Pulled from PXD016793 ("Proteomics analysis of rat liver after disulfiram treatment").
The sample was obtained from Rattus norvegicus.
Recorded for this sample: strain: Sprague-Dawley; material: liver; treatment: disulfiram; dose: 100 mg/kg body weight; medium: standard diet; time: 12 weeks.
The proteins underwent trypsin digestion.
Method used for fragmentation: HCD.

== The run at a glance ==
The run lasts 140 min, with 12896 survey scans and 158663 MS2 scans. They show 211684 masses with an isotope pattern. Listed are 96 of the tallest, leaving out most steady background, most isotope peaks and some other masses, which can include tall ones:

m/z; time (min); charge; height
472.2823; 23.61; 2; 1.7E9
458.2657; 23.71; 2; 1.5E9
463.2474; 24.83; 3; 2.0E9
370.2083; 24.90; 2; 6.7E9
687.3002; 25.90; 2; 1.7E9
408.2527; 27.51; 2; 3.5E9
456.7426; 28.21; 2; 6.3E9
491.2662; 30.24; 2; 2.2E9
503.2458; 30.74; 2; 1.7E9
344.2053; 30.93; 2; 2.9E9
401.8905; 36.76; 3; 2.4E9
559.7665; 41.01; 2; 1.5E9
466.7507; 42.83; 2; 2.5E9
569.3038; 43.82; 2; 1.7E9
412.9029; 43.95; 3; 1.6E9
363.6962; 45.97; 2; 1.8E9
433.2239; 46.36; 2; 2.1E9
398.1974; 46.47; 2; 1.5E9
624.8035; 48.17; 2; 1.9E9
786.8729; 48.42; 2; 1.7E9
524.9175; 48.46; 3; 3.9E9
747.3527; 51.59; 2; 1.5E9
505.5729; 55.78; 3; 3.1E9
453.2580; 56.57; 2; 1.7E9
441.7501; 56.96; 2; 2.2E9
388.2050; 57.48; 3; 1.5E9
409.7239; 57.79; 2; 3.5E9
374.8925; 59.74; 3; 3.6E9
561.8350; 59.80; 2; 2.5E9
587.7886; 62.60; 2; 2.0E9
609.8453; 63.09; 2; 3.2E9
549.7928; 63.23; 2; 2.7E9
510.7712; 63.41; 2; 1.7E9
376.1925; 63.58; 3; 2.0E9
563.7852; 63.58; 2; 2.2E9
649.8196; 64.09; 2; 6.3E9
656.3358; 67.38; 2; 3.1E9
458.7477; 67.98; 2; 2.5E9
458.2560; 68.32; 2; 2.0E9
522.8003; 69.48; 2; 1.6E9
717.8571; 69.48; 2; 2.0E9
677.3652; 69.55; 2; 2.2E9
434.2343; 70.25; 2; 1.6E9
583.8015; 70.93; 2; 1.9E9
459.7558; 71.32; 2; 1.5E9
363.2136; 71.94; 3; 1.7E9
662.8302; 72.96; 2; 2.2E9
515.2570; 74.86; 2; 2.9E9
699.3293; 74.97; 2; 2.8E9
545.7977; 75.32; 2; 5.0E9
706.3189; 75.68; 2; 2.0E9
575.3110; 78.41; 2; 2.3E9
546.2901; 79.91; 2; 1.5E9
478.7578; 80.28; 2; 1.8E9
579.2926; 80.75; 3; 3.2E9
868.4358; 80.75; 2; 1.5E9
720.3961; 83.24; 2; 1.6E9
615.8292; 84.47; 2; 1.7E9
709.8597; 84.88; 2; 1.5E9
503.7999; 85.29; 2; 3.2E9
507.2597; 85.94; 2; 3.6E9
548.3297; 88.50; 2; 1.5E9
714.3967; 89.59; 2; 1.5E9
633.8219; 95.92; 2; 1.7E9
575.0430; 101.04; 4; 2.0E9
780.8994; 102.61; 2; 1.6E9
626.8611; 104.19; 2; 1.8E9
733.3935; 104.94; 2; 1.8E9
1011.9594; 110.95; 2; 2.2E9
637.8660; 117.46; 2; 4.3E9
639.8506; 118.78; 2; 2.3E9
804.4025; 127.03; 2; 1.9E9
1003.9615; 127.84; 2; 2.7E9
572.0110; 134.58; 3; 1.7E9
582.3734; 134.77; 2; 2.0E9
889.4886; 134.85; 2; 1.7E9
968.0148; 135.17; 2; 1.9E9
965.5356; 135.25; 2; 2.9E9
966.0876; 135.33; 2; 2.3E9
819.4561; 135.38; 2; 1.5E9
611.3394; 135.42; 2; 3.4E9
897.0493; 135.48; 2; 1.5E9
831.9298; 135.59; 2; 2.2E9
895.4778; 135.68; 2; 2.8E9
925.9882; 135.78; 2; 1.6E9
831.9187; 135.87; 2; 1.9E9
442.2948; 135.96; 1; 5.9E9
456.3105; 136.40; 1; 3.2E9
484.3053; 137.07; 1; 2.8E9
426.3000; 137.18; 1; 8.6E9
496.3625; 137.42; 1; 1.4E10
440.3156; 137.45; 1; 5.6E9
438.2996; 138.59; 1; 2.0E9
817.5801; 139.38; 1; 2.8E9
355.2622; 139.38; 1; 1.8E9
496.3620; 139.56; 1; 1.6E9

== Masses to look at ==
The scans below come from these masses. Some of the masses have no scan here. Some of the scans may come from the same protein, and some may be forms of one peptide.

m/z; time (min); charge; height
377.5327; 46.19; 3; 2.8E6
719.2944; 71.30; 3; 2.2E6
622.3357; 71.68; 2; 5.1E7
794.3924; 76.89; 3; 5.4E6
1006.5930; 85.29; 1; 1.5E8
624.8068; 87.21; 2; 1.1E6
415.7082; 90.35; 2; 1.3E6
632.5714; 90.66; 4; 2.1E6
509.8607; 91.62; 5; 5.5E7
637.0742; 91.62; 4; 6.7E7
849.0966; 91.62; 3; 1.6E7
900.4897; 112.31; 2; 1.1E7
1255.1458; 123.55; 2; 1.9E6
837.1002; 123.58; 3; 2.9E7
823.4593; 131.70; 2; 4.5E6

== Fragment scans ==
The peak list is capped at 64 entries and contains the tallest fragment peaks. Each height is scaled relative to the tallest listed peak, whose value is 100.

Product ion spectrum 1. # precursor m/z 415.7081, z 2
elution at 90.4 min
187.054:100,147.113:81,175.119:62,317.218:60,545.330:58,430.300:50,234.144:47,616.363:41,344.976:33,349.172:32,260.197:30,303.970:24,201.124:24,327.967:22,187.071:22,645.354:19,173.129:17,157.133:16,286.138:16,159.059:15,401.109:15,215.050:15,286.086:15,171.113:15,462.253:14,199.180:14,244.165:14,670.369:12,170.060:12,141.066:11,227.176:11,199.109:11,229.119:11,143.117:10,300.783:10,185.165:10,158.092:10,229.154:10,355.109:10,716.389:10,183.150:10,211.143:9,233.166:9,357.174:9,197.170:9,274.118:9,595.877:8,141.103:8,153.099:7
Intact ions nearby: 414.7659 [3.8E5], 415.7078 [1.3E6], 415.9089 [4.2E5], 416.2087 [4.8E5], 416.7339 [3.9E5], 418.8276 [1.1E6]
Call: C[Pyro-carbamidomethyl]AADLGLK
Confidence in the match: more likely than not, 75%
Alternatives: anything else - less likely, 25%
Source protein: Adenosine 5'-monophosphoramidase HINT1 (Hint1, P62959), if the peptide is right
Peak labels: y1 at 147.11, y2 at 260.20, y3 at 317.22, y4 at 430.30, y5 at 545.33, y6 at 616.36, b2 at 215.05, b3 at 286.09, b4 at 401.11, y7-NH3 at 670.37, a2 at 187.05, int(LG-CO) at 143.12, int(LG) at 171.11, int(AD) at 187.07, int(DL-CO) at 201.12, int(DL) at 229.12, int(DLG) at 286.14, int(ADLG) at 357.17

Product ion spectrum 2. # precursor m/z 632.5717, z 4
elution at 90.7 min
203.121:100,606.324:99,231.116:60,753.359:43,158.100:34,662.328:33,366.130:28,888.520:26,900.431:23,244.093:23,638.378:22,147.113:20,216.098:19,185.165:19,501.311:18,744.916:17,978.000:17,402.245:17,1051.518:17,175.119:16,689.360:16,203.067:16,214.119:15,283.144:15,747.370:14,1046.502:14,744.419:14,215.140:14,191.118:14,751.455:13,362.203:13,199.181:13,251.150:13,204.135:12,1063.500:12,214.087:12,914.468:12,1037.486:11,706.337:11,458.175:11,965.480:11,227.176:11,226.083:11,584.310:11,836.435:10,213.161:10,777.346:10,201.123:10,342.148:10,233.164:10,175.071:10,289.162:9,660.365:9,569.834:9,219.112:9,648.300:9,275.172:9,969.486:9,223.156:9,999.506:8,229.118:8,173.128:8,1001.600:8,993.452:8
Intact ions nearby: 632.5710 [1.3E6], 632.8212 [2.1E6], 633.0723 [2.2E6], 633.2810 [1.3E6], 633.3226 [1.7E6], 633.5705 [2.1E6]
Call: MVVNEGAD[Dehydrated]GGQSVYHIHLHVLGGR
Confidence in the match: more likely than not, 75%
Alternatives: anything else - less likely, 25%
Source protein: Adenosine 5'-monophosphoramidase HINT1 (Hint1, P62959), if the peptide is right
Peak labels: y1 at 175.12, y3 at 289.16, y4 at 402.25, y5 at 501.31, y6 at 638.38, y7 at 751.46, y8 at 888.52, y9 at 1001.60, y10(2+) at 569.83, y13(2+) at 744.42, y19(2+) at 978.00, b2 at 231.12, b20(2+) at 1063.50, y19-NH3(2+) at 969.49, a2 at 203.12, int(GAD[Dehydrated]) at 226.08, y13(2+) isotope at 744.92

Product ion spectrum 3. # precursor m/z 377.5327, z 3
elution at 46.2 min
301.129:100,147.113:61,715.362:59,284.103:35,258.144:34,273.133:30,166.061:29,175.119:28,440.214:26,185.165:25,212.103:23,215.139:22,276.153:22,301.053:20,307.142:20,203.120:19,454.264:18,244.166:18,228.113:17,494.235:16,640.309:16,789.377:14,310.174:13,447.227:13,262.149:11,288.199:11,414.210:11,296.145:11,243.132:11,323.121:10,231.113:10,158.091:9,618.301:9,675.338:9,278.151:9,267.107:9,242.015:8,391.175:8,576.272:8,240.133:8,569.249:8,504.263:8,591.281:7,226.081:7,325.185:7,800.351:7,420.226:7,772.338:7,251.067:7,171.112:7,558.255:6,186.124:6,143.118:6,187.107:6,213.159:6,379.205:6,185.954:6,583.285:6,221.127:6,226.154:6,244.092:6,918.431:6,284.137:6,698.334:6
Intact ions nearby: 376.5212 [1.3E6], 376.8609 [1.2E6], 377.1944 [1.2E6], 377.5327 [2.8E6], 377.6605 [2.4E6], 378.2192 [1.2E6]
Call: VLENVEHYK
Confidence in the match: almost certain, 99%
Alternatives: none
Source protein: Alpha-1,3/1,6-mannosyltransferase ALG2 (Alg2, A6KJG8)
Peak labels: y1 at 147.11, y2 at 310.17, y3 at 447.23, y4 at 576.27, y5 at 675.34, y6 at 789.38, y7 at 918.43, b2 at 213.16, y4-H2O at 558.26, a2 at 185.17

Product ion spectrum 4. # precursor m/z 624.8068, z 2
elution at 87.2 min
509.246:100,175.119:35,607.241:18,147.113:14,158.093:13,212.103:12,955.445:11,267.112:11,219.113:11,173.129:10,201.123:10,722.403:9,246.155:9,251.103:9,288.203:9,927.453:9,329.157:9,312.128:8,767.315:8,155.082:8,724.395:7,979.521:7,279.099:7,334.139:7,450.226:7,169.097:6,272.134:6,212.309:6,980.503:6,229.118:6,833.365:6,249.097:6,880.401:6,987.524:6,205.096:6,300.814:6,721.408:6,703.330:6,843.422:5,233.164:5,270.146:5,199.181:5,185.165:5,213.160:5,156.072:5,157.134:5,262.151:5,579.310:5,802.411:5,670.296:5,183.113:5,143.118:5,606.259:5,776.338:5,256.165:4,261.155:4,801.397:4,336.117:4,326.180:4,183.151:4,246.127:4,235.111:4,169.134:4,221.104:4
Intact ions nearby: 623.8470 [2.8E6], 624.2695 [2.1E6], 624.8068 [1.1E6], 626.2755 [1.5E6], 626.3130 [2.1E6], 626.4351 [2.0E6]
Call: unidentified

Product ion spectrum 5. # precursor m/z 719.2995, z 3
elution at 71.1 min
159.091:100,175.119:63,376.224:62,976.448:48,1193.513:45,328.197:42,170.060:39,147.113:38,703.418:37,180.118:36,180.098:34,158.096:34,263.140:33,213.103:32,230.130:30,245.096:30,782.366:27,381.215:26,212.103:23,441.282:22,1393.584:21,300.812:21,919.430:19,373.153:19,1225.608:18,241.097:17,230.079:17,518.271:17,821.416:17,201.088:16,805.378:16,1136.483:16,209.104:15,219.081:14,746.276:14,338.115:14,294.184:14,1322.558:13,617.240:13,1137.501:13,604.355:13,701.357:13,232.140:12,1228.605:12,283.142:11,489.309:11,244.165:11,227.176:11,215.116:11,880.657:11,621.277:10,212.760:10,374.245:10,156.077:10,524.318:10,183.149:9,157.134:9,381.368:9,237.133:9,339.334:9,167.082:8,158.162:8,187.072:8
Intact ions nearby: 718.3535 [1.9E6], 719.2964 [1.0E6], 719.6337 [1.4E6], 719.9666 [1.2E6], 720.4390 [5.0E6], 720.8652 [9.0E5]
Call: WADNFEAEGC[Carbamidomethyl]GGSQEHSFK
Confidence in the match: almost certain, 99%
Alternatives: none
Source protein: Solute carrier family 35 member F6 (Slc35f6, Q5RKH7)
Peak labels: y1 at 147.11, y2 at 294.18, y3 at 381.22, y4 at 518.27, y8 at 919.43, y9 at 976.45, y10 at 1136.48, y11 at 1193.51, y12 at 1322.56, y13 at 1393.58, b3 at 373.15, b5-NH3 at 617.24, b6-NH3 at 746.28, a2 at 230.13, imm(W) at 159.09

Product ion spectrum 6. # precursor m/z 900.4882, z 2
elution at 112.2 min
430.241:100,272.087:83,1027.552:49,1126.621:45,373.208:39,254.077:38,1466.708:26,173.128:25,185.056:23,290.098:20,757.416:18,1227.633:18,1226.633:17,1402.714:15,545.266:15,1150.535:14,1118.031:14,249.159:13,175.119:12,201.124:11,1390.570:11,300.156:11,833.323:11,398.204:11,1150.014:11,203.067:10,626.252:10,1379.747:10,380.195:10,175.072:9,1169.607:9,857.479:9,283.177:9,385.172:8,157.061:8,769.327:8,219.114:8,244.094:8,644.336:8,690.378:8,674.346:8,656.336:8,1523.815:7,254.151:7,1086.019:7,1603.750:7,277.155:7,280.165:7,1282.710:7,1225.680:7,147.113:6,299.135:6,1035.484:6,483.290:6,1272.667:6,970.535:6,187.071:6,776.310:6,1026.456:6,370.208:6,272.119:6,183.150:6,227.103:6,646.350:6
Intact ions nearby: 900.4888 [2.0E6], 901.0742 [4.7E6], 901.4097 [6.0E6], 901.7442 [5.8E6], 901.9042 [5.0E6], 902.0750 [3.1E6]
Call: LYSGPGVVGNVLVDPSAR
Confidence in the match: almost certain, 99%
Alternatives: none
Source protein: Mannose-1-phosphate guanylyltransferase catalytic subunit beta (Gmppb, A6I329)
Peak labels: y1 at 175.12, y4 at 430.24, y5 at 545.27, y6 at 644.34, y7 at 757.42, y9 at 970.54, y10 at 1027.55, y11 at 1126.62, y12 at 1225.68, y13 at 1282.71, y14 at 1379.75, y14(2+) at 690.38, y16 at 1523.82, b2 at 277.16, b7 at 674.35, b7-H2O at 656.34, a2 at 249.16, int(PGV) at 254.15, int(SGPG) at 299.14, int(VVGN) at 370.21

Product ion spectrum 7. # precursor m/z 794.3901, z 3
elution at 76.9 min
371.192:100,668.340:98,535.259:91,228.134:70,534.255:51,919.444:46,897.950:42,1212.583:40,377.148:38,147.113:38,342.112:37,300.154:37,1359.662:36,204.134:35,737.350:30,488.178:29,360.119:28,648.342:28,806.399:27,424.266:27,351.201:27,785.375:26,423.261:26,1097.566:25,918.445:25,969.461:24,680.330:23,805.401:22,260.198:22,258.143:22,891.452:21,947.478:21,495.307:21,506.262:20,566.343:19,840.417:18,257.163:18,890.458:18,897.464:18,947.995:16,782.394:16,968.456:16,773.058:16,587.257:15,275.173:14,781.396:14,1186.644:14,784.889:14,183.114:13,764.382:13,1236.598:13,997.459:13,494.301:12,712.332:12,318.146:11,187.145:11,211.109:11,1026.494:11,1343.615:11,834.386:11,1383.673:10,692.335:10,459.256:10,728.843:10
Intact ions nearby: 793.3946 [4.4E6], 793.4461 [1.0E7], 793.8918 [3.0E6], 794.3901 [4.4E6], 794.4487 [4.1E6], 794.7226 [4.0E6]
Call: no confident match
Seems to contain ions of: INFDKYHPGYFGK/2 at m/z 793.39, with y1 at 147.11, y2 at 204.13, b2 at 228.13, y3 at 351.20, y6 at 668.34, y7 at 805.40, b7 at 918.45, y8 at 968.46

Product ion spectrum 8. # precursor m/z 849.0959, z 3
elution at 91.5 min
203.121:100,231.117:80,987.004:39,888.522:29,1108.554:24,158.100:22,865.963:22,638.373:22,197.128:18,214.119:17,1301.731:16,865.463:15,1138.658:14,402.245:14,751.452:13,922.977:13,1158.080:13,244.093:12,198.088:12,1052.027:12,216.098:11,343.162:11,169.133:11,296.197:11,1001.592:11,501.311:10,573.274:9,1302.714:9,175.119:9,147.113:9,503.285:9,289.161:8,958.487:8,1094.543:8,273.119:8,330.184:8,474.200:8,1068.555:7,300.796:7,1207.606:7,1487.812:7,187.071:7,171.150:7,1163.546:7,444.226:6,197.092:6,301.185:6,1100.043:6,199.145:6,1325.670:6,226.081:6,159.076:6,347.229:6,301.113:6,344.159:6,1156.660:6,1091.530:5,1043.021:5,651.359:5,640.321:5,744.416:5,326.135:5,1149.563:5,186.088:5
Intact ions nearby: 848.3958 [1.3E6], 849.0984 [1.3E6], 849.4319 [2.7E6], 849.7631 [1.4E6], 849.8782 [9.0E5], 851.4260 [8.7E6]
Call: MVVNEGADGGQSVYHIHLHVLGGR
Confidence in the match: almost certain, 99%
Alternatives: none
Source protein: Adenosine 5'-monophosphoramidase HINT1 (Hint1, P62959)
Peak labels: y1 at 175.12, y3 at 289.16, y4 at 402.25, y5 at 501.31, y6 at 638.37, y7 at 751.45, y8 at 888.52, y9 at 1001.59, y10 at 1138.66, y11 at 1301.73, y11(2+) at 651.36, y13 at 1487.81, y13(2+) at 744.42, y16(2+) at 865.46, y17(2+) at 922.98, y18(2+) at 958.49, y19(2+) at 987.00, y21(2+) at 1108.55, y22(2+) at 1158.08, y23(2+) at 1207.61, b2 at 231.12, b3 at 330.18, b4 at 444.23, b5 at 573.27, y20-NH3(2+) at 1043.02, y21-NH3(2+) at 1100.04, y22-NH3(2+) at 1149.56, a2 at 203.12, int(EG-CO) at 159.08, int(VV-CO) at 171.15, int(GQ) at 186.09, int(EG) at 187.07, int(QS-H2O) at 198.09, int(VV) at 199.15, int(VN) at 214.12, int(QS) at 216.10, int(NE-H2O) at 226.08, int(NE) at 244.09, int(GQS) at 273.12, int(NEG) at 301.11, int(VNE) at 343.16, y16(2+) isotope at 865.96

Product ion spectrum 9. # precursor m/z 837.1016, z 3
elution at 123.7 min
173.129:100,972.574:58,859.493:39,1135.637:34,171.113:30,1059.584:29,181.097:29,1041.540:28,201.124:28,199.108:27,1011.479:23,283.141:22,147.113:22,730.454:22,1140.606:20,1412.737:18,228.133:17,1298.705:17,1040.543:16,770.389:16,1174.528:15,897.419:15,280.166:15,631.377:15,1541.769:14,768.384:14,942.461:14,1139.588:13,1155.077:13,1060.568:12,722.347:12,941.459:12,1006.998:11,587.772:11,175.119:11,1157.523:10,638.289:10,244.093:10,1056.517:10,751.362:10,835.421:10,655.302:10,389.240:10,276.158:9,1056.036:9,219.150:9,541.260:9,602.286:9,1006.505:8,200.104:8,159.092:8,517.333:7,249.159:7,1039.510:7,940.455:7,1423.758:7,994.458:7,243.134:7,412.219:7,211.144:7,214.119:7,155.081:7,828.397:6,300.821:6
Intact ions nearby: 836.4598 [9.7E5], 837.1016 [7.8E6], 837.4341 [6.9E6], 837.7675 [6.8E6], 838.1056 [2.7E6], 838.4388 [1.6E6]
Call: SIPTVNENLENYYLEVNKLEK
Confidence in the match: almost certain, 99%
Alternatives: none
Source protein: Lumican (Lum, P51886)
Peak labels: y1 at 147.11, y2 at 276.16, y3 at 389.24, y4 at 517.33, y5 at 631.38, y6 at 730.45, y7 at 859.49, y8 at 972.57, y9 at 1135.64, y10 at 1298.71, y11 at 1412.74, y12 at 1541.77, y16(2+) at 1006.51, y17(2+) at 1056.04, y19(2+) at 1155.08, y19(3+) at 770.39, b2 at 201.12, b3-H2O at 280.17, a2 at 173.13, int(PT-CO) at 171.11, int(PT-H2O) at 181.10, int(PT) at 199.11, int(IP) at 211.14, int(VN) at 214.12, int(NL) at 228.13, int(LE) at 243.13, int(NE) at 244.09, int(PTVN) at 412.22, int(PTVNE) at 541.26, int(PTVNEN) at 655.30, y16(2+) isotope at 1007.00

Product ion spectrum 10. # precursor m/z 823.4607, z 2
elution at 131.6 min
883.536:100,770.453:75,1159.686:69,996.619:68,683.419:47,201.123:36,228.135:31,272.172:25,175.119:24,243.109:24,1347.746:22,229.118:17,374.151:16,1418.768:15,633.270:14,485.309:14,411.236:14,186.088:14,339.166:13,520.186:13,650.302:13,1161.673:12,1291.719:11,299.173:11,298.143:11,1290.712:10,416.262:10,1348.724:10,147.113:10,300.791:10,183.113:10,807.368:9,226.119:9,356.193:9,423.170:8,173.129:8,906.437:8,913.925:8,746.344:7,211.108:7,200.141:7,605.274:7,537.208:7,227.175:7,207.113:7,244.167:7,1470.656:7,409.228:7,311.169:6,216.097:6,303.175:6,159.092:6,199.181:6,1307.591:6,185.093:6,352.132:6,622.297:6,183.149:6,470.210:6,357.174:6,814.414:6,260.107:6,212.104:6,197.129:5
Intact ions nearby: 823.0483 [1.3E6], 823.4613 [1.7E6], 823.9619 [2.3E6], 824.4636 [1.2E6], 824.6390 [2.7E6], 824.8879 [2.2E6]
Call: INAGMYILSPAVLQR
Confidence in the match: almost certain, 98%
Alternatives: none
Source protein: Mannose-1-phosphate guanylyltransferase catalytic subunit beta (Gmppb, A6I329)
Peak labels: y1 at 175.12, y2 at 303.18, y3 at 416.26, y6 at 683.42, y7 at 770.45, y8 at 883.54, y9 at 996.62, y10 at 1159.69, y11 at 1290.71, y12 at 1347.75, b2 at 228.14, b3 at 299.17, b4 at 356.19, b6 at 650.30, b2-NH3 at 211.11, b4-NH3 at 339.17, b5-NH3 at 470.21, b6-NH3 at 633.27, a2 at 200.14, a6 at 622.30, int(LS-CO) at 173.13, int(LS-H2O) at 183.11, int(SP) at 185.09, int(NA) at 186.09, int(IL-CO) at 199.18, int(LS) at 201.12, int(IL) at 227.18, int(NAG) at 243.11, int(AGM) at 260.11, int(GMY) at 352.13, int(NAGM) at 374.15, int(AGMY) at 423.17, y11 isotope at 1291.72

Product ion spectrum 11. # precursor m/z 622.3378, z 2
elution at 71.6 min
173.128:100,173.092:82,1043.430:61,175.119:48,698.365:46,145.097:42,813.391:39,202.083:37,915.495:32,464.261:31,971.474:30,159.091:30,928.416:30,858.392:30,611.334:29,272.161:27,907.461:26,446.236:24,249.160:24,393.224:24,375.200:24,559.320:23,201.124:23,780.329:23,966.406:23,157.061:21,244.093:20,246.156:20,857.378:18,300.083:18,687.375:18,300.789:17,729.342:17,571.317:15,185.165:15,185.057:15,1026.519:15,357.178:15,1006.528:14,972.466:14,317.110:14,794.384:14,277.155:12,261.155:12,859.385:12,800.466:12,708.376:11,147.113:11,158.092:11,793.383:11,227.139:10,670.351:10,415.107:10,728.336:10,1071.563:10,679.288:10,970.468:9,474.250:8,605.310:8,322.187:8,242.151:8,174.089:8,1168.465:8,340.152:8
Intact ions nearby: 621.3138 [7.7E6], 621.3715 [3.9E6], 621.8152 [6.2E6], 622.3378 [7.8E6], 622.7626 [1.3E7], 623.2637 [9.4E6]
Call: SLQDLQLANNK
Confidence in the match: almost certain, 99%
Alternatives: none
Source protein: Lumican (Lum, P51886)
Peak labels: y1 at 147.11, y2 at 261.16, y3 at 375.20, y4 at 446.24, y5 at 559.32, y6 at 687.38, y7 at 800.47, y8 at 915.50, b2 at 201.12, y6-NH3 at 670.35, y9-NH3 at 1026.52, a2 at 173.13, int(LQD) at 357.18
Probably mixed in: SNDDDSFAFAR/2 at m/z 622.76, with y1 at 175.12, b2 at 202.08, y2 at 246.16, b3 at 317.11, y3 at 393.22, y4 at 464.26, y5 at 611.33, y6 at 698.37, y7 at 813.39, y8 at 928.42

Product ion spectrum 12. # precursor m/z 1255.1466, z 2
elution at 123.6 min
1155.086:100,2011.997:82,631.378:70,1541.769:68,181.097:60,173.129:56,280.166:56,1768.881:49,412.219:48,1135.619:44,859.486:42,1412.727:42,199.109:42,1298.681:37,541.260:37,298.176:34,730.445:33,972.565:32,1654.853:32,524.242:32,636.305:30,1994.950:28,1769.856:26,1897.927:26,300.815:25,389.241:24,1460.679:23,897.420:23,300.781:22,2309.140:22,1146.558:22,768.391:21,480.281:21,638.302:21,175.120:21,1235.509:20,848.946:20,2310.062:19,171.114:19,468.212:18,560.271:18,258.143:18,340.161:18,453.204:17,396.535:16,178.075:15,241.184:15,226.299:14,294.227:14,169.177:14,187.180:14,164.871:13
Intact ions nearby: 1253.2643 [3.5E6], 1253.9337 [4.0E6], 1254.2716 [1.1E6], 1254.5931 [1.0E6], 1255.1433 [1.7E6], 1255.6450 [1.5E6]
Same neutral mass as scan 9, at another charge and at about the same time. The peaks in common include that scan's y6, y7, y8, y9, y10, y11, y12 and y19(2+).
Call: SIPTVNENLENYYLEVNKLEK
Confidence in the match: almost certain, 99%
Alternatives: none
Source protein: Lumican (Lum, P51886)
Peak labels: y3 at 389.24, y5 at 631.38, y6 at 730.45, y7 at 859.49, y8 at 972.57, y9 at 1135.62, y10 at 1298.68, y11 at 1412.73, y12 at 1541.77, y13 at 1654.85, y14 at 1768.88, y15 at 1897.93, y16 at 2012.00, y19 at 2309.14, y19(2+) at 1155.09, b3 at 298.18, y2-H2O at 258.14, y16-NH3 at 1994.95, y19-NH3(2+) at 1146.56, b3-H2O at 280.17, b5-H2O at 480.28, a2 at 173.13, int(PTVN) at 412.22, int(PTVNE) at 541.26

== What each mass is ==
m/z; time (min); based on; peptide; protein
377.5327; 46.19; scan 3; VLENVEHYK; Alg2
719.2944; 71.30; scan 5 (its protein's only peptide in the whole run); WADNFEAEGC[Carbamidomethyl]GGSQEHSFK; Slc35f6 (rests on one peptide)
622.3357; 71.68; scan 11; SLQDLQLANNK; Lum
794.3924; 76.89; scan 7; unlabelled; -
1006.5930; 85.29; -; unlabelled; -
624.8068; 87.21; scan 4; unlabelled; -
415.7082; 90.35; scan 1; C[Pyro-carbamidomethyl]AADLGLK (uncertain); Hint1, if the peptide is right
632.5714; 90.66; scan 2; MVVNEGAD[Dehydrated]GGQSVYHIHLHVLGGR (uncertain); Hint1, if the peptide is right
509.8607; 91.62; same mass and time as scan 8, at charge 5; MVVNEGADGGQSVYHIHLHVLGGR; Hint1
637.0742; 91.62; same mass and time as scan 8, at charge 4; MVVNEGADGGQSVYHIHLHVLGGR; Hint1
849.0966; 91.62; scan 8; MVVNEGADGGQSVYHIHLHVLGGR; Hint1
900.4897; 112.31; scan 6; LYSGPGVVGNVLVDPSAR; Gmppb
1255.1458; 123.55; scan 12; SIPTVNENLENYYLEVNKLEK; Lum
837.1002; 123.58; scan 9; SIPTVNENLENYYLEVNKLEK; Lum
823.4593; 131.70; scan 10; INAGMYILSPAVLQR; Gmppb

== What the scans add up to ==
- Scans 6 and 10: 2 peptides of Mannose-1-phosphate guanylyltransferase catalytic subunit beta (Gmppb, A6I329). These scans cover residues 171-185 and 244-261 of its 360 residues.
- Scans 9, 11 and 12: 2 peptides of Lumican (Lum, P51886). These scans cover residues 138-148 and 268-288 of its 338 residues.